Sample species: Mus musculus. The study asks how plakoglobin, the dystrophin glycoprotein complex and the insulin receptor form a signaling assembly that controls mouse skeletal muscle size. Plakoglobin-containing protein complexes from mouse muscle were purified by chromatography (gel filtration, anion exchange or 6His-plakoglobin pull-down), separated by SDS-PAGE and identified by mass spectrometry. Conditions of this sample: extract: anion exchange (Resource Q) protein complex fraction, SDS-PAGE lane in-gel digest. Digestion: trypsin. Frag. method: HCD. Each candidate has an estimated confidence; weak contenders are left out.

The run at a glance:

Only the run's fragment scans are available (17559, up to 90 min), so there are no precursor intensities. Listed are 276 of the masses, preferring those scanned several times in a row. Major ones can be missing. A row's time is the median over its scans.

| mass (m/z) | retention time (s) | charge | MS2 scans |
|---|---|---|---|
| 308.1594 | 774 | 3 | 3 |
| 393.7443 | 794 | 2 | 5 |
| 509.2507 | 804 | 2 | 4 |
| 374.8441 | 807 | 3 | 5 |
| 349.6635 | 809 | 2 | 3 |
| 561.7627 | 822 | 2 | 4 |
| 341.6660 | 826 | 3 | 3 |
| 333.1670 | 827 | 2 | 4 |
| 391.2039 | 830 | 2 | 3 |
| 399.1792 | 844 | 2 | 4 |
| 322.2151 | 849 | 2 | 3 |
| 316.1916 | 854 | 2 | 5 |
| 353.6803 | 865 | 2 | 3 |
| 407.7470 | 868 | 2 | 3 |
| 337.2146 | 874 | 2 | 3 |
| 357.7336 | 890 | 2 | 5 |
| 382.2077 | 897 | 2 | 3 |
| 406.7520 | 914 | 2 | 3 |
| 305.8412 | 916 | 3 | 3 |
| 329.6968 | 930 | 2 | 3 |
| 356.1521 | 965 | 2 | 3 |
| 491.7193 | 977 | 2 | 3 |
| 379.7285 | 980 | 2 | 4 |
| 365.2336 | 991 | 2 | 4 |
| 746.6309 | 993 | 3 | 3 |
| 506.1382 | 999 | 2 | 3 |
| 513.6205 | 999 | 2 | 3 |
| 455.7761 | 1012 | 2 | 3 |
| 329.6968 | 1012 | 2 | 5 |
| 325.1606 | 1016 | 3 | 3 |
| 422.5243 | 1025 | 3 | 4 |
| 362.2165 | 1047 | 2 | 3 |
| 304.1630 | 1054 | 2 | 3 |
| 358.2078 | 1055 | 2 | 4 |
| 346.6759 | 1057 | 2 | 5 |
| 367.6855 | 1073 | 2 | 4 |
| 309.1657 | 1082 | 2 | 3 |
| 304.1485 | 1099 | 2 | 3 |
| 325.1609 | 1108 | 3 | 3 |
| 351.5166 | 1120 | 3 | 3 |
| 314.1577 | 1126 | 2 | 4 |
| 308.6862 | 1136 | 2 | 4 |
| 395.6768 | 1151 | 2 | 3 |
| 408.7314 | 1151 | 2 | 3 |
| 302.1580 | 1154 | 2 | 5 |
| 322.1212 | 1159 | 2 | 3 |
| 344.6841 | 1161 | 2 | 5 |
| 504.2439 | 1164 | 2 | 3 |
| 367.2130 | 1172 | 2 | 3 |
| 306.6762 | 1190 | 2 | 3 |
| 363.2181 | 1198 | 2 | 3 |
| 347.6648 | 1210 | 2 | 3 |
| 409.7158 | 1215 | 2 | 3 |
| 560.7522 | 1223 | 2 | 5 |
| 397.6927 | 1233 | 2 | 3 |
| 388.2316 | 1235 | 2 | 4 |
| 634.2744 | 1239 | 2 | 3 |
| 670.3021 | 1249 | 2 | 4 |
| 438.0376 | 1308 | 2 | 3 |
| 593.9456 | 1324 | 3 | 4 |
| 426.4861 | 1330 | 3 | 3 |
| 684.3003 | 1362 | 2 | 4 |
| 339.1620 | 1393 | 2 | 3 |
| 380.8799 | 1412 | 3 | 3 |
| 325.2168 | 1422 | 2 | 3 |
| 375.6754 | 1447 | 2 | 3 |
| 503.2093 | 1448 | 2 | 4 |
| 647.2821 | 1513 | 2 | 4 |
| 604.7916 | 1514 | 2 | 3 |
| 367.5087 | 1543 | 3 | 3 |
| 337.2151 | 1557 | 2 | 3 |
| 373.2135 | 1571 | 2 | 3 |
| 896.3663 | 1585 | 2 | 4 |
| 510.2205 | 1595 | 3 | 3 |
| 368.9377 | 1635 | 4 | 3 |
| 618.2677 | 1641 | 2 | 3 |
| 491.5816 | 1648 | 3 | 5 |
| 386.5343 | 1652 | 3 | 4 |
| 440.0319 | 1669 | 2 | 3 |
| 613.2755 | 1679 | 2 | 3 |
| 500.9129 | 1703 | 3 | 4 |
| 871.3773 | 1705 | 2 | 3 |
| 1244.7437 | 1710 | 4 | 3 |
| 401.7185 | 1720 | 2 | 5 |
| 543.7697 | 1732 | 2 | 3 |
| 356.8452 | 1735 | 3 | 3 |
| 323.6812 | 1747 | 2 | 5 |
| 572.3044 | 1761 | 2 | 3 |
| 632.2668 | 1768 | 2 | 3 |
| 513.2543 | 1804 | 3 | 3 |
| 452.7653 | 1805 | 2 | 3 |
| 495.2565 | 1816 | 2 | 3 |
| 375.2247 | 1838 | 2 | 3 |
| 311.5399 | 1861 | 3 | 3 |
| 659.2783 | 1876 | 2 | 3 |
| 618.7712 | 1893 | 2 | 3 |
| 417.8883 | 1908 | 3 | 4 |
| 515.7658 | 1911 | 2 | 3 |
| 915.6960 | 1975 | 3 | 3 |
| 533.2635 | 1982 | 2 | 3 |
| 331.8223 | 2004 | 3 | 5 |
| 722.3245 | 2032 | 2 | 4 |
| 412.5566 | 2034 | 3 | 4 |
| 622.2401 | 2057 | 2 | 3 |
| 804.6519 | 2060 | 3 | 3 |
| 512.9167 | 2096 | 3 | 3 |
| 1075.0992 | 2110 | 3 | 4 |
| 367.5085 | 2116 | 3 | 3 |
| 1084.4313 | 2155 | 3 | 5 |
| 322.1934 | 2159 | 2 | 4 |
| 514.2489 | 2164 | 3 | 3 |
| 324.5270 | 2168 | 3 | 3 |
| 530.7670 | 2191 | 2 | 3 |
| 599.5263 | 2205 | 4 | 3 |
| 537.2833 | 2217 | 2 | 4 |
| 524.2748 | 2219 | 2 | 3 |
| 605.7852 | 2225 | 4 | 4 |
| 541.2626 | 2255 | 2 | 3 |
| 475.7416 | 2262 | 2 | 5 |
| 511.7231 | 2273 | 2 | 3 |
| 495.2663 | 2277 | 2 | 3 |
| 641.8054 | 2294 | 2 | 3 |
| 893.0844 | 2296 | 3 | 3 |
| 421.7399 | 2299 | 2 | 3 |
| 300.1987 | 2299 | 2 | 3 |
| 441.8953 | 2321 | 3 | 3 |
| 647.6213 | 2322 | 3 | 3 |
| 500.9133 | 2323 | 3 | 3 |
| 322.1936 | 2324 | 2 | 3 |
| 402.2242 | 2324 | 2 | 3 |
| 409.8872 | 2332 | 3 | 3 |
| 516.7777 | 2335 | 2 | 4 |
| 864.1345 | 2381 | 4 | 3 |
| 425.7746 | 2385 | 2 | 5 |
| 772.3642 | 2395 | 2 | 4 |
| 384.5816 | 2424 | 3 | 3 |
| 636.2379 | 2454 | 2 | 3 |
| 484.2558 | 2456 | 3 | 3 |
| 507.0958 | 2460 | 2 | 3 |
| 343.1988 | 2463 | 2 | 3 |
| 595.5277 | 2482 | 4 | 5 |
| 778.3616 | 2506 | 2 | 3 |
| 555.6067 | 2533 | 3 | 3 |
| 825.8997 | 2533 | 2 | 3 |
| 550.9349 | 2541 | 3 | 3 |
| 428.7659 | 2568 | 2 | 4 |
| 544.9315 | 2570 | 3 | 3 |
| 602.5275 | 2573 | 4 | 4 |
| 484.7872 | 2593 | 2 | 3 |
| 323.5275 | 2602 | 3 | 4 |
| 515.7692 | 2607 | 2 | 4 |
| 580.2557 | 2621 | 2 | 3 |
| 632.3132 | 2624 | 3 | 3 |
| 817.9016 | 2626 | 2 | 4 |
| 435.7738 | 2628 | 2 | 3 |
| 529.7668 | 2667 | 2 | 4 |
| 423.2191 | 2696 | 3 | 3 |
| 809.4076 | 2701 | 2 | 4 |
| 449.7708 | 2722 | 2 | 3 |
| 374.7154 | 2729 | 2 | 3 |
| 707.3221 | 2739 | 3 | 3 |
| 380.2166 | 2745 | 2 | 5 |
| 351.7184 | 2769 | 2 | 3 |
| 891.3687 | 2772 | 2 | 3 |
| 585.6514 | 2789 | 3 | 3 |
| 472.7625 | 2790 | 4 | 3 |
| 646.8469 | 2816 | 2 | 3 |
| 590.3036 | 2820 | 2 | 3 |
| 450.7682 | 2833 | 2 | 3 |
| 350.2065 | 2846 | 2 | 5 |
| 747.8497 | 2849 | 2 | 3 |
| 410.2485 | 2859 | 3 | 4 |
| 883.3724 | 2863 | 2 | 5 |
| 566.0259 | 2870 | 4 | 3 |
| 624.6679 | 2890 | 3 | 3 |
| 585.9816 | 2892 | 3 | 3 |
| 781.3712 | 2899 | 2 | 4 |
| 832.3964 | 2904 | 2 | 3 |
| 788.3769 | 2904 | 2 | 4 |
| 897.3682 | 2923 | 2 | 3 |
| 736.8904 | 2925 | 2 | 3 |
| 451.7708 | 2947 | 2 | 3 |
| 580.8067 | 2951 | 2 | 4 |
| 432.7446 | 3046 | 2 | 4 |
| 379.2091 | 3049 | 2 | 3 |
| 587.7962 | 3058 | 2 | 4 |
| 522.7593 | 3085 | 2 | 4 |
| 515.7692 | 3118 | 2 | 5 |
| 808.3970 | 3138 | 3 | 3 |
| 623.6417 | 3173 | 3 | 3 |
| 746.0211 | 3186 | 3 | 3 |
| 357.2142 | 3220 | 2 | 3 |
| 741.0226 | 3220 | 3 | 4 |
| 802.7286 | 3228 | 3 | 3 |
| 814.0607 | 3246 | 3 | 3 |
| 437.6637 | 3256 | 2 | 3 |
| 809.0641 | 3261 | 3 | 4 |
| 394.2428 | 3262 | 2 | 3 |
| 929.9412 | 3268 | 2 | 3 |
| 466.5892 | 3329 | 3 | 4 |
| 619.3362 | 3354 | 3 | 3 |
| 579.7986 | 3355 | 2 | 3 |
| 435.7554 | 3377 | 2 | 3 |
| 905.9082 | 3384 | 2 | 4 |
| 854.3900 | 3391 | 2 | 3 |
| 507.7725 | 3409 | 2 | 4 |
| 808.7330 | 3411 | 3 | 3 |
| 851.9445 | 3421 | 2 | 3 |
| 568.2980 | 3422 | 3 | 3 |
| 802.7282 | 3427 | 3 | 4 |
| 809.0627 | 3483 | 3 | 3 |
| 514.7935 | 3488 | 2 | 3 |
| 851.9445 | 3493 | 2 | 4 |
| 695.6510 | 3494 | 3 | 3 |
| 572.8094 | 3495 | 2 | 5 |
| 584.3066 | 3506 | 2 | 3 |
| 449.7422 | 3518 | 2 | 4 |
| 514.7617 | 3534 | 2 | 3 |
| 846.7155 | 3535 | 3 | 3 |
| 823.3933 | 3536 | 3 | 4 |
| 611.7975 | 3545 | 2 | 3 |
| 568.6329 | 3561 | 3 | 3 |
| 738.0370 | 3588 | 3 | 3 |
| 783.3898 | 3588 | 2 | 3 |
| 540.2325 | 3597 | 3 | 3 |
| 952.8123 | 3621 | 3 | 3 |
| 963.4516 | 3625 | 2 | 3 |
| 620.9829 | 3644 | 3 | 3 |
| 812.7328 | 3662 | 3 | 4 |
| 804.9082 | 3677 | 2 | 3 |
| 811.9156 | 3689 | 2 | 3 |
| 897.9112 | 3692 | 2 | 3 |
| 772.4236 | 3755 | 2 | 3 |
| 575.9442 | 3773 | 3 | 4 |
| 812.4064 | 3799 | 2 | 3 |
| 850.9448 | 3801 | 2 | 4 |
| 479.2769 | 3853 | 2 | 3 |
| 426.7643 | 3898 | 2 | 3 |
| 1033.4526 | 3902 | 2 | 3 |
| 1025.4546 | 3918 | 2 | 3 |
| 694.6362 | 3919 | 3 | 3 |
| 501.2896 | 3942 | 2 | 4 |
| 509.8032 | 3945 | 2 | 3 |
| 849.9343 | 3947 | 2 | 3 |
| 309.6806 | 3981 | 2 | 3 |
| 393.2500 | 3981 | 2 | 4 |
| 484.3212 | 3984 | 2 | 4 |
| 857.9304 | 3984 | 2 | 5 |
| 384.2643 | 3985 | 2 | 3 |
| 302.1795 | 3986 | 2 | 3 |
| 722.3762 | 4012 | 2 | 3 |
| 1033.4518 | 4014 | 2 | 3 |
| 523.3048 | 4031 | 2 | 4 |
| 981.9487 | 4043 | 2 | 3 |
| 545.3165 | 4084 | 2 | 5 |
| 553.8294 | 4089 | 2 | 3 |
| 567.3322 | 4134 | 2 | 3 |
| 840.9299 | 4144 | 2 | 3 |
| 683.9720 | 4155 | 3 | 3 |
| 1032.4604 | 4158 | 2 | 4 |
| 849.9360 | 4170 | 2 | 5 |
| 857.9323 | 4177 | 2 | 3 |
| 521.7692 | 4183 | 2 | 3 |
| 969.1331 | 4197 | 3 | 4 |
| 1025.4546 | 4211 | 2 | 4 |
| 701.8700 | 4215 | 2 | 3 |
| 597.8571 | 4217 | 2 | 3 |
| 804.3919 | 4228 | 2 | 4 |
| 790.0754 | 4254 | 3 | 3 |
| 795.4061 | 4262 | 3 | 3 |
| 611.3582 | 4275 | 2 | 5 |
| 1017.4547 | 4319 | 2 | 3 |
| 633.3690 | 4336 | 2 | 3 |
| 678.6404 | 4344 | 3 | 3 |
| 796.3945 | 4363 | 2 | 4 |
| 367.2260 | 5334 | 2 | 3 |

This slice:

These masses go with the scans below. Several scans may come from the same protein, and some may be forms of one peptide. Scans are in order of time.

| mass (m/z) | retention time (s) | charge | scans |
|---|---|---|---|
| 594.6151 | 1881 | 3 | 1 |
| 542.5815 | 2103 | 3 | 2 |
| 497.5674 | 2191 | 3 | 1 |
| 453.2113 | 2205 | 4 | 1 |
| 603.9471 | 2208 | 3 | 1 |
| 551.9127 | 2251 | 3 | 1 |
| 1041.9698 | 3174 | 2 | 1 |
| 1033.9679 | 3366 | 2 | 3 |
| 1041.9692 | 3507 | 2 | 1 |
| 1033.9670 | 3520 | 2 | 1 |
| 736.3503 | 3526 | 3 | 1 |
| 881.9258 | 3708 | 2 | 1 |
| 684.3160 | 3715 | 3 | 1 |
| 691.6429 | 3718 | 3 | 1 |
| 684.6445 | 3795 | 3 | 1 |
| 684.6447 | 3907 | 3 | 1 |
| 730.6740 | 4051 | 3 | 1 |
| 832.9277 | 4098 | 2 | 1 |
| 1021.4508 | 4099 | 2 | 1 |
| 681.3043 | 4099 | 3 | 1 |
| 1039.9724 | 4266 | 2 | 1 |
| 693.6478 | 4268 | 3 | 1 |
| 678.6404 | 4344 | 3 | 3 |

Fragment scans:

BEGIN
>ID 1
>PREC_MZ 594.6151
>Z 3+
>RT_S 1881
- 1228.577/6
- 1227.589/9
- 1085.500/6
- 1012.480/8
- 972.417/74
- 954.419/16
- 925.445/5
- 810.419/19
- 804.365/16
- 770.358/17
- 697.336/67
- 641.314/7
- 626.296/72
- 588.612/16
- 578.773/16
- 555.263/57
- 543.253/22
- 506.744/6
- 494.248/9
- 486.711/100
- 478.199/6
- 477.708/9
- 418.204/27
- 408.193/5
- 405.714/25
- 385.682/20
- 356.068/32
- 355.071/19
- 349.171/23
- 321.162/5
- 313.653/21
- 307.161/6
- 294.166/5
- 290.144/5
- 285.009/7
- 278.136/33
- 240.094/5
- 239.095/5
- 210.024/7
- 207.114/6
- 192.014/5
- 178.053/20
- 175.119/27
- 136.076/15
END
Fragment matches: 175.119 -> y1 | 290.144 -> y2 | 418.204 -> y3 | 555.263 -> y4 | 278.136 -> y4++ | 626.296 -> y5 | 313.653 -> y5++ | 697.336 -> y6 | 349.171 -> y6++ | 810.419 -> y7 | 405.714 -> y7++ | 925.445 -> y8 | 1012.480 -> y9 | 506.744 -> y9++ | 294.166 -> b2 | 494.248 -> b4 | 641.314 -> b5 | 321.162 -> b5++ | 770.358 -> b6 | 385.682 -> b6++ | 972.417 -> b8 | 486.711 -> b8++ | 1085.500 -> b9 | 543.253 -> b9++ | 578.773 -> b10++ | 804.365 -> b14++ | 477.708 -> b8-H2O++ | 478.199 -> b8-NH3++ | 588.612 -> precursor-H2O+++
Potential peptides:
1. RHEAFESDLAAHQDR: near certain, 99%
From: Alpha-actinin-3 (Actn3, O88990)

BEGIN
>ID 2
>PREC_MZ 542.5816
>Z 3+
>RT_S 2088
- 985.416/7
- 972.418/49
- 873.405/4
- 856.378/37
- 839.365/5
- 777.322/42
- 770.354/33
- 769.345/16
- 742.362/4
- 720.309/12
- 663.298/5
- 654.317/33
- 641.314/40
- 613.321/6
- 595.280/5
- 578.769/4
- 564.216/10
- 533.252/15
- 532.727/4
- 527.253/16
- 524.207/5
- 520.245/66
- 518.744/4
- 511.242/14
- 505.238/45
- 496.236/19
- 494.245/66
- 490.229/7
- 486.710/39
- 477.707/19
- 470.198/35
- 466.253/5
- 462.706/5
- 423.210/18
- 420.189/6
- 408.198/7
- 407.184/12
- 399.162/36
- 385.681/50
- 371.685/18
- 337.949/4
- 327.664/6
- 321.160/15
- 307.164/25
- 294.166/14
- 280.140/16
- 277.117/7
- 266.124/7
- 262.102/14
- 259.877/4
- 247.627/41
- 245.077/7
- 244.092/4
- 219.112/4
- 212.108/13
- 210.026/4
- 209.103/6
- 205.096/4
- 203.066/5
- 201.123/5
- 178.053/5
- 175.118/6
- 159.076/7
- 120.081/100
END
Relative to scan 1, the neutral mass is about 156.10 Da lighter. The peaks in common include scan 1's b4, b5, b5++, b6, b6++, b8, b8++ and b10++. Shifted by that mass, divided by the ion's charge: that scan's y3 to 262.102 (y2 here), y4 to 399.162 (y3 here), y5 to 470.198 (y4 here), y7 to 654.317 (y6 here), y7++ to 327.664 (y6++ here).
Fragment matches: 262.102 -> y2 | 399.162 -> y3 | 470.198 -> y4 | 654.317 -> y6 | 327.664 -> y6++ | 769.345 -> y7 | 856.378 -> y8 | 985.416 -> y9 | 294.166 -> b2 | 423.210 -> b3 | 212.108 -> b3++ | 494.245 -> b4 | 247.627 -> b4++ | 641.314 -> b5 | 321.160 -> b5++ | 770.354 -> b6 | 385.681 -> b6++ | 972.418 -> b8 | 486.710 -> b8++ | 578.769 -> b10++ | 244.092 -> y2-H2O | 245.077 -> y2-NH3 | 524.207 -> y5-NH3 | 420.189 -> b7-H2O++ | 477.707 -> b8-H2O++ | 466.253 -> a4 | 613.321 -> a5 | 742.362 -> a6 | 203.066 -> int SD | 209.103 -> int AH | 219.112 -> int AF | 266.124 -> int HQ | 277.117 -> int FE | 280.140 -> int AAH | 408.198 -> int AAHQ | 120.081 -> imm. F
Potential peptides:
1. RHEAFESDLAAHQD: near certain, 99%
From: Alpha-actinin-3 (Actn3, O88990)

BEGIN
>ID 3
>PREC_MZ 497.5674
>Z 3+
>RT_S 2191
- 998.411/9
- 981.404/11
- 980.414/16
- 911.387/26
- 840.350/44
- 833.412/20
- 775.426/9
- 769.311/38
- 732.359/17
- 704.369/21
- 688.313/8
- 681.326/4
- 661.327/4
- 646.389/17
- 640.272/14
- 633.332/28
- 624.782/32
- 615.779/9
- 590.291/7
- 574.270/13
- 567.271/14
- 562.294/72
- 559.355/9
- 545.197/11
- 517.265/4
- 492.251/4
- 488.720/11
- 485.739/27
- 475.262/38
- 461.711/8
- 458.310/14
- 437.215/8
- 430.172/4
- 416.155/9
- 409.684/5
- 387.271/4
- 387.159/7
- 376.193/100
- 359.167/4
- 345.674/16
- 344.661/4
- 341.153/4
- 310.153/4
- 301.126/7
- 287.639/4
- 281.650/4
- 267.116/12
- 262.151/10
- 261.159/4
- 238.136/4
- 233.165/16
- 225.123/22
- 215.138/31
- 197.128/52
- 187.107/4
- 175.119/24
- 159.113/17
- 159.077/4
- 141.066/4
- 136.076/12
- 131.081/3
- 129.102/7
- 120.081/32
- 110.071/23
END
Fragment matches: 175.119 -> y1 | 262.151 -> y2 | 376.193 -> y3 | 475.262 -> y4 | 238.136 -> y4++ | 562.294 -> y5 | 281.650 -> y5++ | 633.332 -> y6 | 704.369 -> y7 | 833.412 -> y8 | 485.739 -> y9++ | 567.271 -> y10++ | 624.782 -> y11++ | 681.326 -> y12++ | 359.167 -> y3-NH3 | 615.779 -> y11-H2O++ | 225.123 -> b2-H2O | 640.272 -> b5-H2O | 769.311 -> b6-H2O | 840.350 -> b7-H2O | 911.387 -> b8-H2O | 215.138 -> a2 | 131.081 -> int AS-CO | 141.066 -> int AS-H2O | 159.077 -> int AS | 159.113 -> int SV-CO | 187.107 -> int SV | 416.155 -> int DYH | 430.172 -> int YHE | 545.197 -> int DYHE | 110.071 -> imm. H | 136.076 -> imm. Y
Potential peptides:
1. ELDYHEAASVNSR: near certain, 99%
From: Alpha-actinin-3 (Actn3, O88990)

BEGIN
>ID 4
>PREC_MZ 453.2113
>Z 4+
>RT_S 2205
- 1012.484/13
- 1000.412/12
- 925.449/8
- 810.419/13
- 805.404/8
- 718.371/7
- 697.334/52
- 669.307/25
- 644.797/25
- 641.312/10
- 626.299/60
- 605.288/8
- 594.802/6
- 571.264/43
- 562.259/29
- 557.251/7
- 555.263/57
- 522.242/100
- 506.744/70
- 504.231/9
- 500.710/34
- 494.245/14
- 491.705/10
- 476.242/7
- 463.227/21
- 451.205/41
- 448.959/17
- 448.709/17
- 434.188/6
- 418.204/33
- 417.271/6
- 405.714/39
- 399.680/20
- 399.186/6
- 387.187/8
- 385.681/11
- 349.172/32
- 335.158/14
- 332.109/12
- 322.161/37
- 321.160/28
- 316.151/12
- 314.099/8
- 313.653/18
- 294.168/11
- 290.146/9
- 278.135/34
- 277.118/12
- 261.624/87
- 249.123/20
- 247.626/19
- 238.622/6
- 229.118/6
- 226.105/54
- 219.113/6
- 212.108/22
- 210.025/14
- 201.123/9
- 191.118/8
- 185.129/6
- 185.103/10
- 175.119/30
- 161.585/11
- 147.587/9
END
Compared with scan 1, the neutral mass is about 27.99 Da heavier. Recurring here: scan 1's y5++, y6, y6++, y7, y7++, y8, y9 and y9++. Moved by the same mass, divided by the ion's charge: scan 1's b2 to 322.161, b4 to 522.242, b5 to 669.307, b5++ to 335.158, b6++ to 399.680.
Fragment matches: 175.119 -> y1 | 290.146 -> y2 | 418.204 -> y3 | 555.263 -> y4 | 278.135 -> y4++ | 626.299 -> y5 | 313.653 -> y5++ | 697.334 -> y6 | 349.172 -> y6++ | 810.419 -> y7 | 405.714 -> y7++ | 925.449 -> y8 | 463.227 -> y8++ | 1012.484 -> y9 | 506.744 -> y9++ | 571.264 -> y10++ | 644.797 -> y11++ | 185.103 -> b1 | 322.161 -> b2 | 161.585 -> b2++ | 451.205 -> b3 | 226.105 -> b3++ | 522.242 -> b4 | 261.624 -> b4++ | 669.307 -> b5 | 335.158 -> b5++ | 399.680 -> b6++ | 1000.412 -> b8 | 500.710 -> b8++ | 557.251 -> b9++ | 562.259 -> y10-H2O++ | 504.231 -> b4-H2O | 434.188 -> b7-H2O++ | 491.705 -> b8-H2O++ | 294.168 -> a2 | 494.245 -> a4 | 641.312 -> a5 | 448.709 -> precursor-H2O++++ | 448.959 -> precursor-NH3++++ | 185.129 -> int LA | 191.118 -> int AF-CO | 201.123 -> int DL-CO | 219.113 -> int AF | 229.118 -> int DL | 249.123 -> int FE-CO | 277.118 -> int FE | 314.099 -> int ESD-H2O | 316.151 -> int SDL | 332.109 -> int ESD | 387.187 -> int SDLA
Potential peptides:
1. [+27.9949]-RHEAFESDLAAHQDR: very likely, 85%
From: Alpha-actinin-3 (Actn3, O88990)

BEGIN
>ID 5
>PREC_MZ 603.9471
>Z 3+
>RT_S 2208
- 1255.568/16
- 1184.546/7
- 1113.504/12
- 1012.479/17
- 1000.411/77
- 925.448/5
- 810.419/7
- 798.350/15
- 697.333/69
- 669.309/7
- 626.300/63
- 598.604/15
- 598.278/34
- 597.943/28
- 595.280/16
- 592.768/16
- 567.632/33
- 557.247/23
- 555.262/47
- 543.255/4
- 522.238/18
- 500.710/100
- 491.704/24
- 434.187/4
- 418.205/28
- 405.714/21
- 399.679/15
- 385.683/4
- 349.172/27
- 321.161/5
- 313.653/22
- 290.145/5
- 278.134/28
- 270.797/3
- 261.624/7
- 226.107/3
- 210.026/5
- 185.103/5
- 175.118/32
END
The same neutral mass as scan 4, in a different charge state and at about the same time. Recurring here: scan 4's y5, y5++, y6, y6++, y7, y7++, y8 and y9.
Fragment matches: 175.118 -> y1 | 290.145 -> y2 | 418.205 -> y3 | 555.262 -> y4 | 278.134 -> y4++ | 626.300 -> y5 | 313.653 -> y5++ | 697.333 -> y6 | 349.172 -> y6++ | 810.419 -> y7 | 405.714 -> y7++ | 925.448 -> y8 | 1012.479 -> y9 | 185.103 -> b1 | 226.107 -> b3++ | 522.238 -> b4 | 261.624 -> b4++ | 669.309 -> b5 | 798.350 -> b6 | 399.679 -> b6++ | 1000.411 -> b8 | 500.710 -> b8++ | 1113.504 -> b9 | 557.247 -> b9++ | 592.768 -> b10++ | 1255.568 -> b11 | 491.704 -> b8-H2O++ | 597.943 -> precursor-H2O+++ | 598.278 -> precursor-H2O+++ isotope
Potential peptides:
1. [+27.9949]-RHEAFESDLAAHQDR: very likely, 85%
From: Alpha-actinin-3 (Actn3, O88990)

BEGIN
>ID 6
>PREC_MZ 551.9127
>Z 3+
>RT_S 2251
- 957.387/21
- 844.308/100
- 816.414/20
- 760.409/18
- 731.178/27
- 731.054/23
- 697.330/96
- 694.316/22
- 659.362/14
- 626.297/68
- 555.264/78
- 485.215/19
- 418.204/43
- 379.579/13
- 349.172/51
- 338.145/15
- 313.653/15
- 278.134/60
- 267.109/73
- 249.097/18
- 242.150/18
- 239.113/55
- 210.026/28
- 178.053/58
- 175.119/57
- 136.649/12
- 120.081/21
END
Compared with scan 4, this peptide measures about 156.10 Da lighter. The peaks in common include that scan's y1, y3, y4, y4++, y5, y5++, y6 and y6++. Shifted by that mass: scan 4's b8 to 844.308 (b7 here).
Fragment matches: 175.119 -> y1 | 418.204 -> y3 | 555.264 -> y4 | 278.134 -> y4++ | 626.297 -> y5 | 313.653 -> y5++ | 697.330 -> y6 | 349.172 -> y6++ | 694.316 -> y12++ | 267.109 -> b2 | 338.145 -> b3 | 485.215 -> b4 | 844.308 -> b7 | 957.387 -> b8 | 249.097 -> b2-H2O | 239.113 -> a2 | 120.081 -> imm. F
Potential peptides:
1. HEAFES[+27.9949]DLAAHQDR: very likely, 85%
From: Alpha-actinin-3 (Actn3, O88990) (or a close relative)

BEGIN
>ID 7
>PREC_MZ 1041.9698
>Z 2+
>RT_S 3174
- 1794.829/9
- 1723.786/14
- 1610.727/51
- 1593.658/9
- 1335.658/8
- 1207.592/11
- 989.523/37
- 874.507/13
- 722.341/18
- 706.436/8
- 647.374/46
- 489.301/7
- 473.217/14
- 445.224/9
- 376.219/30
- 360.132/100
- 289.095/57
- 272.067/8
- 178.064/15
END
Fragment matches: 376.219 -> y3 | 489.301 -> y4 | 647.374 -> y6 | 874.507 -> y8 | 989.523 -> y9 | 1207.592 -> y10 | 1335.658 -> y11 | 1610.727 -> y13 | 1723.786 -> y14 | 1794.829 -> y15 | 289.095 -> b2 | 360.132 -> b3 | 473.217 -> b4 | 1593.658 -> y13-NH3 | 272.067 -> b2-NH3 | 445.224 -> a4
Potential peptides:
1. C[+57.0215]QAIC[+57.0215]DQW[+31.9898]DNLGTLTQK: very likely, 90%
From: Alpha-actinin-3 (Actn3, O88990)

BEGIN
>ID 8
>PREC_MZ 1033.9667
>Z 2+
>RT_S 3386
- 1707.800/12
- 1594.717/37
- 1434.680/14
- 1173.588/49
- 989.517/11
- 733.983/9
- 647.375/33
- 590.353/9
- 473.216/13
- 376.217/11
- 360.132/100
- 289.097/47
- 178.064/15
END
Compared with scan 7, the neutral mass is about 16.01 Da lighter. Shared peaks include that scan's b2, b3, b4, y3, y6 and y9. Shifted by that mass: scan 7's y13 to 1594.717, y14 to 1707.800.
Fragment matches: 376.217 -> y3 | 590.353 -> y5 | 647.375 -> y6 | 989.517 -> y9 | 1434.680 -> y12 | 1594.717 -> y13 | 1707.800 -> y14 | 289.097 -> b2 | 360.132 -> b3 | 473.216 -> b4 | 1173.588 -> y10-H2O
Potential peptides:
1. C[+57.0215]QAIC[+57.0215]DQW[+15.9949]DNLGTLTQK: likely, 70%
From: Alpha-actinin-3 (Actn3, O88990), if the peptide is right

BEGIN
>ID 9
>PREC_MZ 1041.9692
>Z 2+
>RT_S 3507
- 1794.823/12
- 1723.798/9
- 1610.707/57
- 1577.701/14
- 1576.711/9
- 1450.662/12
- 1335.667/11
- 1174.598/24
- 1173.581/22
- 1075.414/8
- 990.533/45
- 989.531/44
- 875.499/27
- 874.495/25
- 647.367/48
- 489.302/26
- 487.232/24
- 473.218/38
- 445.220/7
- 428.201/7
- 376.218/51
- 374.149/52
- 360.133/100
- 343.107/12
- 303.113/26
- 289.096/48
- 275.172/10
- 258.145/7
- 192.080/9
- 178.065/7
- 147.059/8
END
The same precursor as scan 7, but 6 min later. Shared peaks include that scan's y4, y6, y8, y9, y11, y13, y14 and y15.
Fragment matches: 275.172 -> y2 | 376.218 -> y3 | 489.302 -> y4 | 647.367 -> y6 | 874.495 -> y8 | 989.531 -> y9 | 1335.667 -> y11 | 1450.662 -> y12 | 1610.707 -> y13 | 1723.798 -> y14 | 1794.823 -> y15 | 289.096 -> b2 | 360.133 -> b3 | 473.218 -> b4 | 258.145 -> y2-NH3 | 343.107 -> b3-NH3 | 445.220 -> a4 | 875.499 -> y8 isotope | 990.533 -> y9 isotope
Potential peptides:
1. C[+57.0215]QAIC[+57.0215]DQW[+31.9898]DNLGTLTQK: very likely, 85%
From: Alpha-actinin-3 (Actn3, O88990)

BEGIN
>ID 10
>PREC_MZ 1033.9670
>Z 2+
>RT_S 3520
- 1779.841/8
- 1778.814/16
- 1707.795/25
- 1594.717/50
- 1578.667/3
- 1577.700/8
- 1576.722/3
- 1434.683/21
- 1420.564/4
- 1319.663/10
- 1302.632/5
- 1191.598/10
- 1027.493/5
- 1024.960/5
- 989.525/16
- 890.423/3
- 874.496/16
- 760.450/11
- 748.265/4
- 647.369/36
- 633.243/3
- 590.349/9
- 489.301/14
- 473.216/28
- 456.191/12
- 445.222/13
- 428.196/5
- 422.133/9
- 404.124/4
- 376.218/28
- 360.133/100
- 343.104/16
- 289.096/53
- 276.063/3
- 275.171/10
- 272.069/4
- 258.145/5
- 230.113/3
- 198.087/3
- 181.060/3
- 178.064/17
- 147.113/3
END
Against scan 9, the neutral mass is about 16.00 Da lighter. The peaks in common include scan 9's b3, b4, y2, y3, y4, y6, y8 and y9. Shifted by that mass: scan 9's y11 to 1319.663, y12 to 1434.683, y13 to 1594.717, y14 to 1707.795.
Fragment matches: 147.113 -> y1 | 275.171 -> y2 | 376.218 -> y3 | 489.301 -> y4 | 590.349 -> y5 | 647.369 -> y6 | 760.450 -> y7 | 874.496 -> y8 | 989.525 -> y9 | 1191.598 -> y10 | 1319.663 -> y11 | 1434.683 -> y12 | 1594.717 -> y13 | 1707.795 -> y14 | 289.096 -> b2 | 360.133 -> b3 | 473.216 -> b4 | 633.243 -> b5 | 748.265 -> b6 | 1420.564 -> b11 | 258.145 -> y2-NH3 | 1302.632 -> y11-NH3 | 1577.700 -> y13-NH3 | 272.069 -> b2-NH3 | 343.104 -> b3-NH3 | 456.191 -> b4-NH3 | 445.222 -> a4 | 1024.960 -> precursor-H2O++ | 230.113 -> int TQ | 276.063 -> int C[+57.0215]D | 404.124 -> int C[+57.0215]DQ
Potential peptides:
1. C[+57.0215]QAIC[+57.0215]DQW[+15.9949]DNLGTLTQK: very likely, 90%
From: Alpha-actinin-3 (Actn3, O88990)

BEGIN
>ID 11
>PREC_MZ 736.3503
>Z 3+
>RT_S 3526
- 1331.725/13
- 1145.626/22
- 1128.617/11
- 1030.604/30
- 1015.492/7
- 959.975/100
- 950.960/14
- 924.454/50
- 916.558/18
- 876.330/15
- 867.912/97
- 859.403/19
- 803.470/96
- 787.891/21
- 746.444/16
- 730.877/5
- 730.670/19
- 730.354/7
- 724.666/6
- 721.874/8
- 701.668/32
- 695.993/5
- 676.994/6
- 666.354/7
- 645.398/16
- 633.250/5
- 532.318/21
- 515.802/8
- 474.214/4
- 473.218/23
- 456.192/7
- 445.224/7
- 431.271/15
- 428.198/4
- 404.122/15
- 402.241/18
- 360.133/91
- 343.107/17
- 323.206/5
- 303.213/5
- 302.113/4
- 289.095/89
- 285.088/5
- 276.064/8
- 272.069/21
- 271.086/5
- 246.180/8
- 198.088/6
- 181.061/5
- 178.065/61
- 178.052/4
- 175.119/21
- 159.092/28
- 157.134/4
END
Against scan 7, the neutral mass is about 124.10 Da heavier. The peaks in common include that scan's b2, b3 and b4.
Fragment matches: 175.119 -> y1 | 303.213 -> y2 | 431.271 -> y3 | 532.318 -> y4 | 645.398 -> y5 | 323.206 -> y5++ | 746.444 -> y6 | 803.470 -> y7 | 402.241 -> y7++ | 916.558 -> y8 | 1030.604 -> y9 | 515.802 -> y9++ | 1145.626 -> y10 | 666.354 -> y11++ | 787.891 -> y13++ | 867.912 -> y14++ | 924.454 -> y15++ | 959.975 -> y16++ | 289.095 -> b2 | 360.133 -> b3 | 473.218 -> b4 | 633.250 -> b5 | 876.330 -> b7 | 721.874 -> y12-NH3++ | 859.403 -> y14-NH3++ | 950.960 -> y16-H2O++ | 1015.492 -> y17-NH3++ | 271.086 -> b2-H2O | 272.069 -> b2-NH3 | 343.107 -> b3-NH3 | 456.192 -> b4-NH3 | 445.224 -> a4 | 730.354 -> precursor-H2O+++ | 730.670 -> precursor-NH3+++ | 276.064 -> int C[+57.0215]D | 302.113 -> int WD | 404.122 -> int C[+57.0215]DQ | 159.092 -> imm. W
Potential peptides:
1. C[+57.0215]QAIC[+57.0215]DQWDNLGTLTQKR: near certain, 99%
From: Alpha-actinin-3 (Actn3, O88990)

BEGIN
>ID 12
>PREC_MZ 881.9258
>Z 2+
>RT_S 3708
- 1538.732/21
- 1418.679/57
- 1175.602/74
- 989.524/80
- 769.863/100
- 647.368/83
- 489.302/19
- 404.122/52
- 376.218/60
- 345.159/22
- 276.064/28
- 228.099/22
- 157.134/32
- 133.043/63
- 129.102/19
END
Against scan 10, this peptide measures about 304.08 Da lighter. Recurring here: scan 10's y3, y4, y6 and y9.
Fragment matches: 376.218 -> y3 | 489.302 -> y4 | 647.368 -> y6 | 989.524 -> y9 | 1175.602 -> y10 | 1418.679 -> y12 | 345.159 -> b3 | 129.102 -> y1-H2O | 157.134 -> a2 | 276.064 -> int C[+57.0215]D | 404.122 -> int C[+57.0215]DQ | 133.043 -> imm. C(cam)
Potential peptides:
1. AIC[+57.0215]DQWDNLGTLTQK: very likely, 90%
From: Alpha-actinin-3 (Actn3, O88990)

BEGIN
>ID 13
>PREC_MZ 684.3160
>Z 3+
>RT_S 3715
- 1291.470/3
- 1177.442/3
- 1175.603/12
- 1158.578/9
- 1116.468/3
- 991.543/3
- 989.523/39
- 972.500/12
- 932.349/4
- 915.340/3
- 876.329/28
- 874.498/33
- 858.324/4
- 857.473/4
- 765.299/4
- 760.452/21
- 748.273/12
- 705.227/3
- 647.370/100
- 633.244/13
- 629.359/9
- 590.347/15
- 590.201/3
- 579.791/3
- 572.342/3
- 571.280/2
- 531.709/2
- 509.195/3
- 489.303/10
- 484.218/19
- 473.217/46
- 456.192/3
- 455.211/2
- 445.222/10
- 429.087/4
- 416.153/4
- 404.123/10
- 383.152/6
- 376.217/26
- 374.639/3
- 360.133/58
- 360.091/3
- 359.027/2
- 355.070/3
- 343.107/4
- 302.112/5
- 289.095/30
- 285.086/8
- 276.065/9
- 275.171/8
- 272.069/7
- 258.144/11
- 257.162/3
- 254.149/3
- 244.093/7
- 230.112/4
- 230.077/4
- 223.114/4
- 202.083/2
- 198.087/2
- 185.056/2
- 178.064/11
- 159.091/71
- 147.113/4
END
Relative to scan 10, this peptide measures about 15.99 Da lighter. Recurring here: scan 10's y2, y3, y4, y5, y6, y7, y8 and y9. Shifted by that mass: that scan's y10 to 1175.603.
Fragment matches: 147.113 -> y1 | 275.171 -> y2 | 376.217 -> y3 | 489.303 -> y4 | 590.347 -> y5 | 647.370 -> y6 | 760.452 -> y7 | 874.498 -> y8 | 989.523 -> y9 | 1175.603 -> y10 | 289.095 -> b2 | 360.133 -> b3 | 473.217 -> b4 | 633.244 -> b5 | 748.273 -> b6 | 876.329 -> b7 | 1177.442 -> b9 | 1291.470 -> b10 | 257.162 -> y2-H2O | 258.144 -> y2-NH3 | 572.342 -> y5-H2O | 629.359 -> y6-H2O | 857.473 -> y8-NH3 | 972.500 -> y9-NH3 | 1158.578 -> y10-NH3 | 579.791 -> y10-NH3++ | 272.069 -> b2-NH3 | 343.107 -> b3-NH3 | 455.211 -> b4-H2O | 456.192 -> b4-NH3 | 858.324 -> b7-H2O | 445.222 -> a4 | 202.083 -> int DN-CO | 230.077 -> int DN | 230.112 -> int TQ | 244.093 -> int DQ | 276.065 -> int C[+57.0215]D | 302.112 -> int WD | 404.123 -> int C[+57.0215]DQ | 416.153 -> int WDN | 590.201 -> int C[+57.0215]DQW | 159.091 -> imm. W
Potential peptides:
1. C[+57.0215]QAIC[+57.0215]DQWDNLGTLTQK: near certain, 99%
From: Alpha-actinin-3 (Actn3, O88990)

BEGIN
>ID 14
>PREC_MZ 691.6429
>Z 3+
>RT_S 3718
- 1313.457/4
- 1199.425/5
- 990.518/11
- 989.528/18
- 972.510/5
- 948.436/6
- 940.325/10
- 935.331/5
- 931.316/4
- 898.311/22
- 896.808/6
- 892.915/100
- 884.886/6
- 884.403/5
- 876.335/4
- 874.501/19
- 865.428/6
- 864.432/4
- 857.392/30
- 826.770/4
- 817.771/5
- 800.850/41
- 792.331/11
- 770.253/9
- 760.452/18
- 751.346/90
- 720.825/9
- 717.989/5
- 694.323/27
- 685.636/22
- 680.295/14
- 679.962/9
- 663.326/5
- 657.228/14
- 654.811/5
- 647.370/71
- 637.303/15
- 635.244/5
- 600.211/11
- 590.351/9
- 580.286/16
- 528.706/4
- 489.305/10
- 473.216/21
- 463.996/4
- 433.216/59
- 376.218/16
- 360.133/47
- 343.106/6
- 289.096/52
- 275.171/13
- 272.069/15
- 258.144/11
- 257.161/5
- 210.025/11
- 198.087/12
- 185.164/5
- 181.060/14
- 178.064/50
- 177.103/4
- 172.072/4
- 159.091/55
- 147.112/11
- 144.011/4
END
Against scan 13, the neutral mass is about 21.98 Da heavier. Recurring here: scan 13's y2, y3, y4, y5, y6, y7, y8 and y9. Shifted by that mass: scan 13's b6 to 770.253, b7 to 898.311, b9 to 1199.425, b10 to 1313.457.
Fragment matches: 147.112 -> y1 | 275.171 -> y2 | 376.218 -> y3 | 489.305 -> y4 | 590.351 -> y5 | 647.370 -> y6 | 760.452 -> y7 | 874.501 -> y8 | 989.528 -> y9 | 800.850 -> y13++ | 857.392 -> y14++ | 892.915 -> y15++ | 289.096 -> b2 | 360.133 -> b3 | 473.216 -> b4 | 770.253 -> b6 | 898.311 -> b7 | 1199.425 -> b9 | 1313.457 -> b10 | 257.161 -> y2-H2O | 258.144 -> y2-NH3 | 972.510 -> y9-NH3 | 792.331 -> y13-NH3++ | 884.403 -> y15-NH3++ | 948.436 -> y16-NH3++ | 272.069 -> b2-NH3 | 343.106 -> b3-NH3 | 685.636 -> precursor-H2O+++ | 159.091 -> imm. W
Potential peptides:
1. C[+57.0215]QAIC[+57.0215]DQWDNLGTLTQK, carrying a sodium ion in place of a proton (+21.982 Da) at an undetermined site: very likely, 90%
From: Alpha-actinin-3 (Actn3, O88990)

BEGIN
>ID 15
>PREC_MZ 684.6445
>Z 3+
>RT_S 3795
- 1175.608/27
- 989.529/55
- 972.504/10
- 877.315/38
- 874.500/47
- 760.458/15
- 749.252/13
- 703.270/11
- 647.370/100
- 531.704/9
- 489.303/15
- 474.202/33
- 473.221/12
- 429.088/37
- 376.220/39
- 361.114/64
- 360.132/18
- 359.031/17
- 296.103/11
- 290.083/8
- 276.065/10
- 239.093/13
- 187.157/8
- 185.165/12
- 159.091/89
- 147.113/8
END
Compared with scan 13, the neutral mass is about 0.99 Da heavier. Recurring here: that scan's y1, y3, y4, y6, y7, y8, y9 and y10. Shifted by that mass: that scan's b2 to 290.083, b3 to 361.114, b4 to 474.202, b6 to 749.252, b7 to 877.315.
Fragment matches: 147.113 -> y1 | 376.220 -> y3 | 489.303 -> y4 | 647.370 -> y6 | 760.458 -> y7 | 874.500 -> y8 | 989.529 -> y9 | 1175.608 -> y10 | 290.083 -> b2 | 361.114 -> b3 | 474.202 -> b4 | 749.252 -> b6 | 877.315 -> b7 | 972.504 -> y9-NH3 | 276.065 -> int C[+57.0215]D | 159.091 -> imm. W
Potential peptides:
1. C[+57.0215]Q[+0.9840]AIC[+57.0215]DQWDNLGTLTQK: near certain, 98%
From: Alpha-actinin-3 (Actn3, O88990)

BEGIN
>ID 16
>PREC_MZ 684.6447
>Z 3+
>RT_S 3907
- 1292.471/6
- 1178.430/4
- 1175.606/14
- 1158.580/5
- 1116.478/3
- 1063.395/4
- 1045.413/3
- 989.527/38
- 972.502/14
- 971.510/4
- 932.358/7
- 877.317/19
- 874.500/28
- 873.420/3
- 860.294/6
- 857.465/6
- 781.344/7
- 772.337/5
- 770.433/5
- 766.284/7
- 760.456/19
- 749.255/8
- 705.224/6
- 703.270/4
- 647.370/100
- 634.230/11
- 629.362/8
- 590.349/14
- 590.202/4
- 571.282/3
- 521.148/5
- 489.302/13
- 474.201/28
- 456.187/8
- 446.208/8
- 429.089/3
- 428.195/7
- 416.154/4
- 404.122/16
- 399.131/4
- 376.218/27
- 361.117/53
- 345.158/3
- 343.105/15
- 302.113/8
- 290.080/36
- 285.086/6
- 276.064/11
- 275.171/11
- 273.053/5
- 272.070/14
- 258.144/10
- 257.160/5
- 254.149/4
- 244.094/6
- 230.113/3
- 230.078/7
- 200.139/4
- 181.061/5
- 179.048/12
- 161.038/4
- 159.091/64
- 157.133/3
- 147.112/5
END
The same precursor as scan 15, but 2 min later. Shared peaks include scan 15's y1, y3, y4, y6, y7, y8, y9 and y10.
Fragment matches: 147.112 -> y1 | 275.171 -> y2 | 376.218 -> y3 | 489.302 -> y4 | 590.349 -> y5 | 647.370 -> y6 | 760.456 -> y7 | 874.500 -> y8 | 989.527 -> y9 | 1175.606 -> y10 | 290.080 -> b2 | 361.117 -> b3 | 474.201 -> b4 | 634.230 -> b5 | 749.255 -> b6 | 877.317 -> b7 | 1063.395 -> b8 | 1178.430 -> b9 | 1292.471 -> b10 | 257.160 -> y2-H2O | 258.144 -> y2-NH3 | 629.362 -> y6-H2O | 857.465 -> y8-NH3 | 971.510 -> y9-H2O | 972.502 -> y9-NH3 | 1158.580 -> y10-NH3 | 781.344 -> y13-NH3++ | 272.070 -> b2-H2O | 273.053 -> b2-NH3 | 343.105 -> b3-H2O | 456.187 -> b4-H2O | 860.294 -> b7-NH3 | 446.208 -> a4 | 230.078 -> int DN | 230.113 -> int TQ | 244.094 -> int DQ | 276.064 -> int C[+57.0215]D | 302.113 -> int WD | 345.158 -> int AIC[+57.0215] | 404.122 -> int C[+57.0215]DQ | 416.154 -> int WDN | 590.202 -> int C[+57.0215]DQW | 159.091 -> imm. W
Potential peptides:
1. C[+57.0215]Q[+0.9840]AIC[+57.0215]DQWDNLGTLTQK: near certain, 99%
From: Alpha-actinin-3 (Actn3, O88990)

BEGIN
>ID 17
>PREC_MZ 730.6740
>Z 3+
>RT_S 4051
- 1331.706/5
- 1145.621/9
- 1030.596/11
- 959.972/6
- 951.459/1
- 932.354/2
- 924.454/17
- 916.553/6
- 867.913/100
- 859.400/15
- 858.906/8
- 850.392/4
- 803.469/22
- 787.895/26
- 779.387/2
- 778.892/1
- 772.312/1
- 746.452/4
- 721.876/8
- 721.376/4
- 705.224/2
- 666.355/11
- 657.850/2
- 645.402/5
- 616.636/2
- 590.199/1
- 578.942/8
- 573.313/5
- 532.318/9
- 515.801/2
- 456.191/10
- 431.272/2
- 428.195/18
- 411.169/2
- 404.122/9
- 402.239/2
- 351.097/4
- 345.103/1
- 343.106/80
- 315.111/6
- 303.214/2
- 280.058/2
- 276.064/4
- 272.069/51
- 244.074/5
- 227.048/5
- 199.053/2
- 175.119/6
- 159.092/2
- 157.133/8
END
Relative to scan 11, this peptide measures about 17.03 Da lighter. The peaks in common include scan 11's y9, y9++, y10, y11++, y13++, y14++, y15++ and y16++. Shifted by that mass: scan 11's b2 to 272.069, b3 to 343.106, b4 to 456.191.
Fragment matches: 175.119 -> y1 | 303.214 -> y2 | 431.272 -> y3 | 532.318 -> y4 | 645.402 -> y5 | 746.452 -> y6 | 803.469 -> y7 | 402.239 -> y7++ | 916.553 -> y8 | 1030.596 -> y9 | 515.801 -> y9++ | 1145.621 -> y10 | 573.313 -> y10++ | 1331.706 -> y11 | 666.355 -> y11++ | 787.895 -> y13++ | 867.913 -> y14++ | 924.454 -> y15++ | 616.636 -> y15+++ | 959.972 -> y16++ | 272.069 -> b2 | 343.106 -> b3 | 456.191 -> b4 | 721.376 -> y12-H2O++ | 721.876 -> y12-NH3++ | 778.892 -> y13-H2O++ | 779.387 -> y13-NH3++ | 858.906 -> y14-H2O++ | 859.400 -> y14-NH3++ | 951.459 -> y16-NH3++ | 244.074 -> a2 | 315.111 -> a3 | 428.195 -> a4 | 276.064 -> int C[+57.0215]D | 404.122 -> int C[+57.0215]DQ | 590.199 -> int C[+57.0215]DQW | 159.092 -> imm. W
Potential peptides:
1. C[+57.0215]Q[-17.0265]AIC[+57.0215]DQWDNLGTLTQKR: very likely, 90%
From: Alpha-actinin-3 (Actn3, O88990)

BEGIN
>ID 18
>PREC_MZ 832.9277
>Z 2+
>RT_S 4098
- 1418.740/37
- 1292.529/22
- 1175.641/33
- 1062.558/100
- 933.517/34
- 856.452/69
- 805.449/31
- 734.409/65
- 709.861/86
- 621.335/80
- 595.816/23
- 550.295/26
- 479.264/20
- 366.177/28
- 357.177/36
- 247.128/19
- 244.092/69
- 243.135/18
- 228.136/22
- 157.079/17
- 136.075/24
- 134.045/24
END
Fragment matches: 134.045 -> y1 | 247.128 -> y2 | 366.177 -> b3 | 479.264 -> b4 | 550.295 -> b5 | 621.335 -> b6 | 734.409 -> b7 | 805.449 -> b8 | 933.517 -> b9 | 1062.558 -> b10 | 1175.641 -> b11 | 1418.740 -> b13 | 709.861 -> b13++ | 228.136 -> int LN | 243.135 -> int EL | 244.092 -> int NE | 357.177 -> int ELN
Potential peptides:
1. VEHIAALAQELNELD: near certain, 99%
From: Alpha-actinin-3 (Actn3, O88990)

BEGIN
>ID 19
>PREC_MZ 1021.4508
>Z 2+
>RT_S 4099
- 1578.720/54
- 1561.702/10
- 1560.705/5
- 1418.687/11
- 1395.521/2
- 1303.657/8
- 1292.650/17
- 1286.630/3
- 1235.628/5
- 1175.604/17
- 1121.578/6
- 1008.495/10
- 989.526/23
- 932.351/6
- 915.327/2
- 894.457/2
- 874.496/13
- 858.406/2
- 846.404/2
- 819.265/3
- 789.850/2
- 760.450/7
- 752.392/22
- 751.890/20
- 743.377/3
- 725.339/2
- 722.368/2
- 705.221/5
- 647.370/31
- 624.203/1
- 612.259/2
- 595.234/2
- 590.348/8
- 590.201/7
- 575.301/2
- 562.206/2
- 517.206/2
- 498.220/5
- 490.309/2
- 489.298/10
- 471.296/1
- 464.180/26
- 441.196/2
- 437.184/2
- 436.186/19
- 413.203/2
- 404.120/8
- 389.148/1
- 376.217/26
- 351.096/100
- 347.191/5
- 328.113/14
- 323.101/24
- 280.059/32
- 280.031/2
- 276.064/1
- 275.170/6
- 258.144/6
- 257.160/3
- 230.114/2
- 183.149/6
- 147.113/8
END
Compared with scan 13, this peptide measures about 9.04 Da lighter. Recurring here: that scan's y3, y4, y5, y6, y7, y8, y9 and y10. Shifted by that mass: that scan's b2 to 280.059, b3 to 351.096, b4 to 464.180, b5 to 624.203.
Fragment matches: 147.113 -> y1 | 275.170 -> y2 | 376.217 -> y3 | 489.298 -> y4 | 590.348 -> y5 | 647.370 -> y6 | 760.450 -> y7 | 874.496 -> y8 | 989.526 -> y9 | 1175.604 -> y10 | 1303.657 -> y11 | 1418.687 -> y12 | 1578.720 -> y13 | 846.404 -> y14++ | 280.059 -> b2 | 351.096 -> b3 | 464.180 -> b4 | 624.203 -> b5 | 1395.521 -> b11 | 257.160 -> y2-H2O | 258.144 -> y2-NH3 | 471.296 -> y4-H2O | 1286.630 -> y11-NH3 | 1560.705 -> y13-H2O | 1561.702 -> y13-NH3 | 323.101 -> a3 | 436.186 -> a4 | 230.114 -> int TQ | 276.064 -> int C[+57.0215]D | 389.148 -> int IC[+57.0215]D | 404.120 -> int C[+57.0215]DQ | 517.206 -> int IC[+57.0215]DQ | 590.201 -> int C[+57.0215]DQW
Potential peptides:
1. C[+47.9847]QAIC[+57.0215]DQWDNLGTLTQK: very likely, 90%
From: Alpha-actinin-3 (Actn3, O88990)

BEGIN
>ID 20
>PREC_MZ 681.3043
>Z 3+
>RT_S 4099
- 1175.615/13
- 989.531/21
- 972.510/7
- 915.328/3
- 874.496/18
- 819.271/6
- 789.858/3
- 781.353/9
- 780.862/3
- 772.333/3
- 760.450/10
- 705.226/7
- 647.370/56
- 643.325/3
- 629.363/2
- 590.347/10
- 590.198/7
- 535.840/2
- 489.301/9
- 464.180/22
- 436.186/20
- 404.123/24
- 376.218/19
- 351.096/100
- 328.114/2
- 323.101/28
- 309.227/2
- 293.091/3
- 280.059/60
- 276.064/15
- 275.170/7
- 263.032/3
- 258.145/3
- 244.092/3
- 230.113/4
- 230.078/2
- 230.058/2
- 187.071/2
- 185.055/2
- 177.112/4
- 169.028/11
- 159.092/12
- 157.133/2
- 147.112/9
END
The same neutral mass as scan 19, at another charge and at about the same time. Shared peaks include scan 19's y2, y3, y4, y5, y6, y7, y8 and y9.
Fragment matches: 147.112 -> y1 | 275.170 -> y2 | 376.218 -> y3 | 489.301 -> y4 | 590.347 -> y5 | 647.370 -> y6 | 760.450 -> y7 | 874.496 -> y8 | 989.531 -> y9 | 789.858 -> y13++ | 280.059 -> b2 | 351.096 -> b3 | 464.180 -> b4 | 258.145 -> y2-NH3 | 629.363 -> y6-H2O | 643.325 -> y11-H2O++ | 780.862 -> y13-H2O++ | 781.353 -> y13-NH3++ | 263.032 -> b2-NH3 | 323.101 -> a3 | 436.186 -> a4 | 230.078 -> int DN | 230.113 -> int TQ | 244.092 -> int DQ | 276.064 -> int C[+57.0215]D | 404.123 -> int C[+57.0215]DQ | 590.198 -> int C[+57.0215]DQW | 159.092 -> imm. W
Potential peptides:
1. C[+47.9847]QAIC[+57.0215]DQWDNLGTLTQK: very likely, 90%
From: Alpha-actinin-3 (Actn3, O88990)

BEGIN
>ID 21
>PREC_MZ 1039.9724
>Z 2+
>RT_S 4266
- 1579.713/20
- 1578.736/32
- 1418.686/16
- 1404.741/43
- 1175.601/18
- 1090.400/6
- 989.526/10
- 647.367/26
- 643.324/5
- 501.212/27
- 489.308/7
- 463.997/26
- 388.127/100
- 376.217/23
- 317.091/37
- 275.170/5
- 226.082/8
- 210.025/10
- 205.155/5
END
Against scan 13, the neutral mass is about 28.00 Da heavier. Recurring here: that scan's y2, y3, y6, y9 and y10. Shifted by that mass: scan 13's b2 to 317.091, b3 to 388.127, b4 to 501.212.
Fragment matches: 275.170 -> y2 | 376.217 -> y3 | 647.367 -> y6 | 989.526 -> y9 | 1175.601 -> y10 | 1418.686 -> y12 | 317.091 -> b2 | 388.127 -> b3 | 501.212 -> b4 | 1090.400 -> b8 | 643.324 -> y11-H2O++
Potential peptides:
1. [+27.9949]-C[+57.0215]QAIC[+57.0215]DQWDNLGTLTQK: very likely, 90%
From: Alpha-actinin-3 (Actn3, O88990)

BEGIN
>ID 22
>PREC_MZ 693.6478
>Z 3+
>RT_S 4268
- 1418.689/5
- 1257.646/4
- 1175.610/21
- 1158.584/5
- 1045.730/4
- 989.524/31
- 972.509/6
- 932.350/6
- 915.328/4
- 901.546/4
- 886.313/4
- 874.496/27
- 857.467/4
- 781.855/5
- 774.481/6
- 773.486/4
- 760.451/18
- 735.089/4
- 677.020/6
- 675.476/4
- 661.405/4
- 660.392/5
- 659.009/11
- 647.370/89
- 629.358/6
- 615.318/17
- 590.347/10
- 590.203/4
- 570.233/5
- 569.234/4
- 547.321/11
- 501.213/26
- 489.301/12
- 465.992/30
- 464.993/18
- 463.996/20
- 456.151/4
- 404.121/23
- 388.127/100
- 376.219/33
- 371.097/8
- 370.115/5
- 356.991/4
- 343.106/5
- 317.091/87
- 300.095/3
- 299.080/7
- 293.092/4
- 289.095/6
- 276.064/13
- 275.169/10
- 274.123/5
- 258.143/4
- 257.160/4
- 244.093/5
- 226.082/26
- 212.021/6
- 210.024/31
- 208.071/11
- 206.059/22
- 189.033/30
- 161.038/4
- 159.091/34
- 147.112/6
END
The same neutral mass as scan 21, in a different charge state and at about the same time. Shared peaks include scan 21's b3, b4, y2, y3, y6, y9, y10 and y12.
Fragment matches: 147.112 -> y1 | 275.169 -> y2 | 376.219 -> y3 | 489.301 -> y4 | 590.347 -> y5 | 647.370 -> y6 | 760.451 -> y7 | 874.496 -> y8 | 989.524 -> y9 | 1175.610 -> y10 | 1418.689 -> y12 | 189.033 -> b1 | 317.091 -> b2 | 388.127 -> b3 | 501.213 -> b4 | 257.160 -> y2-H2O | 258.143 -> y2-NH3 | 629.358 -> y6-H2O | 857.467 -> y8-NH3 | 1158.584 -> y10-NH3 | 299.080 -> b2-H2O | 370.115 -> b3-H2O | 371.097 -> b3-NH3 | 886.313 -> b7-H2O | 161.038 -> a1 | 289.095 -> a2 | 244.093 -> int DQ | 274.123 -> int IC[+57.0215] | 276.064 -> int C[+57.0215]D | 404.121 -> int C[+57.0215]DQ | 590.203 -> int C[+57.0215]DQW | 159.091 -> imm. W
Potential peptides:
1. [+27.9949]-C[+57.0215]QAIC[+57.0215]DQWDNLGTLTQK: very likely, 90%
From: Alpha-actinin-3 (Actn3, O88990)

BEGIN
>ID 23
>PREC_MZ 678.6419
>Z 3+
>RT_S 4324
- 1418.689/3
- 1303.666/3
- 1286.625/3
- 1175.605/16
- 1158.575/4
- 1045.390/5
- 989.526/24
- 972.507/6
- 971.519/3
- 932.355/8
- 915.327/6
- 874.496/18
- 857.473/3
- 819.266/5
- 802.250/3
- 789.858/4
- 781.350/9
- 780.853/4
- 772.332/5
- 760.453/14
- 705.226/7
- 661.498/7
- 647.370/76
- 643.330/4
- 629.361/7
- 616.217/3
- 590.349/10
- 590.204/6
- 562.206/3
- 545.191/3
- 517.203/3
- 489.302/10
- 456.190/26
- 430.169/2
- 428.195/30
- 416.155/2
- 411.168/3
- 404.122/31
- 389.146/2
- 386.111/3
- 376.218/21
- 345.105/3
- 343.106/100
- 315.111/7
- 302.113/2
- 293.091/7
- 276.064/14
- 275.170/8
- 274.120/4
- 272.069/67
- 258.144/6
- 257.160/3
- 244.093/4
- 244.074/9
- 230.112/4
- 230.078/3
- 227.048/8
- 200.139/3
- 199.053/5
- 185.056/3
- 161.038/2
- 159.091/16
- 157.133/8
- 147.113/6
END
Against scan 13, the neutral mass is about 17.02 Da lighter. Recurring here: that scan's y3, y4, y5, y6, y7, y8, y9 and y10. Shifted by that mass: scan 13's b2 to 272.069, b3 to 343.106, b4 to 456.190, b5 to 616.217.
Fragment matches: 147.113 -> y1 | 275.170 -> y2 | 376.218 -> y3 | 489.302 -> y4 | 590.349 -> y5 | 647.370 -> y6 | 760.453 -> y7 | 874.496 -> y8 | 989.526 -> y9 | 1175.605 -> y10 | 1303.666 -> y11 | 1418.689 -> y12 | 789.858 -> y13++ | 272.069 -> b2 | 343.106 -> b3 | 456.190 -> b4 | 616.217 -> b5 | 1045.390 -> b8 | 257.160 -> y2-H2O | 258.144 -> y2-NH3 | 629.361 -> y6-H2O | 857.473 -> y8-NH3 | 971.519 -> y9-H2O | 1158.575 -> y10-NH3 | 1286.625 -> y11-NH3 | 643.330 -> y11-H2O++ | 780.853 -> y13-H2O++ | 781.350 -> y13-NH3++ | 244.074 -> a2 | 315.111 -> a3 | 428.195 -> a4 | 230.078 -> int DN | 230.112 -> int TQ | 244.093 -> int DQ | 274.120 -> int IC[+57.0215] | 276.064 -> int C[+57.0215]D | 302.113 -> int WD | 389.146 -> int IC[+57.0215]D | 404.122 -> int C[+57.0215]DQ | 416.155 -> int WDN | 430.169 -> int DQW | 517.203 -> int IC[+57.0215]DQ | 590.204 -> int C[+57.0215]DQW | 159.091 -> imm. W
Potential peptides:
1. C[+57.0215]Q[-17.0265]AIC[+57.0215]DQWDNLGTLTQK: likely, 75%
From: Alpha-actinin-3 (Actn3, O88990), if the peptide is right

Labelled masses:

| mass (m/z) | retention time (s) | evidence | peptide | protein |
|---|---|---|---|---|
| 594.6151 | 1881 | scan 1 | RHEAFESDLAAHQDR | Actn3 |
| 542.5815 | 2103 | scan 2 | RHEAFESDLAAHQD | Actn3 |
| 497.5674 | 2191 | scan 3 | ELDYHEAASVNSR | Actn3 |
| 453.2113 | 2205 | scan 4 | [+27.9949]-RHEAFESDLAAHQDR | Actn3 |
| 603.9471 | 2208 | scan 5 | [+27.9949]-RHEAFESDLAAHQDR | Actn3 |
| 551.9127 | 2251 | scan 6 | HEAFES[+27.9949]DLAAHQDR | Actn3 (or a close relative) |
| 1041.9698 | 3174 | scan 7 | C[+57.0215]QAIC[+57.0215]DQW[+31.9898]DNLGTLTQK | Actn3 |
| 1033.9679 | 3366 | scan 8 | C[+57.0215]QAIC[+57.0215]DQW[+15.9949]DNLGTLTQK (uncertain) | Actn3, if the peptide is right |
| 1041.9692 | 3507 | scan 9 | C[+57.0215]QAIC[+57.0215]DQW[+31.9898]DNLGTLTQK | Actn3 |
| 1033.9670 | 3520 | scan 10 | C[+57.0215]QAIC[+57.0215]DQW[+15.9949]DNLGTLTQK | Actn3 |
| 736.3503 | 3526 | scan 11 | C[+57.0215]QAIC[+57.0215]DQWDNLGTLTQKR | Actn3 |
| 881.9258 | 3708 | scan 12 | AIC[+57.0215]DQWDNLGTLTQK | Actn3 |
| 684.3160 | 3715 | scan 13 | C[+57.0215]QAIC[+57.0215]DQWDNLGTLTQK | Actn3 |
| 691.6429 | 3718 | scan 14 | C[+57.0215]QAIC[+57.0215]DQWDNLGTLTQK, carrying a sodium ion in place of a proton (+21.982 Da) at an undetermined site | Actn3 |
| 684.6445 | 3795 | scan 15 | C[+57.0215]Q[+0.9840]AIC[+57.0215]DQWDNLGTLTQK | Actn3 |
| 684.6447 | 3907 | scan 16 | C[+57.0215]Q[+0.9840]AIC[+57.0215]DQWDNLGTLTQK | Actn3 |
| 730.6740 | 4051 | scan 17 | C[+57.0215]Q[-17.0265]AIC[+57.0215]DQWDNLGTLTQKR | Actn3 |
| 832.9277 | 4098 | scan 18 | VEHIAALAQELNELD | Actn3 |
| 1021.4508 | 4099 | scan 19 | C[+47.9847]QAIC[+57.0215]DQWDNLGTLTQK | Actn3 |
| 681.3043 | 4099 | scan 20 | C[+47.9847]QAIC[+57.0215]DQWDNLGTLTQK | Actn3 |
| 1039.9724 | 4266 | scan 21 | [+27.9949]-C[+57.0215]QAIC[+57.0215]DQWDNLGTLTQK | Actn3 |
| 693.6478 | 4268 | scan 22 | [+27.9949]-C[+57.0215]QAIC[+57.0215]DQWDNLGTLTQK | Actn3 |
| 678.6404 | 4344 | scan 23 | C[+57.0215]Q[-17.0265]AIC[+57.0215]DQWDNLGTLTQK (uncertain) | Actn3, if the peptide is right |

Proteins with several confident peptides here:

- Scans 1, 2, 3, 4, 5, 6, 7, 9, 10, 11, 12, 13, 14, 15, 16, 17, 18, 19, 20, 21 and 22: 8 peptides of Alpha-actinin-3 (Actn3, O88990). These scans cover residues 449-506 of its 900 residues. 1 of the peptides could also come from a close relative. Scans 8 and 23 may belong here too.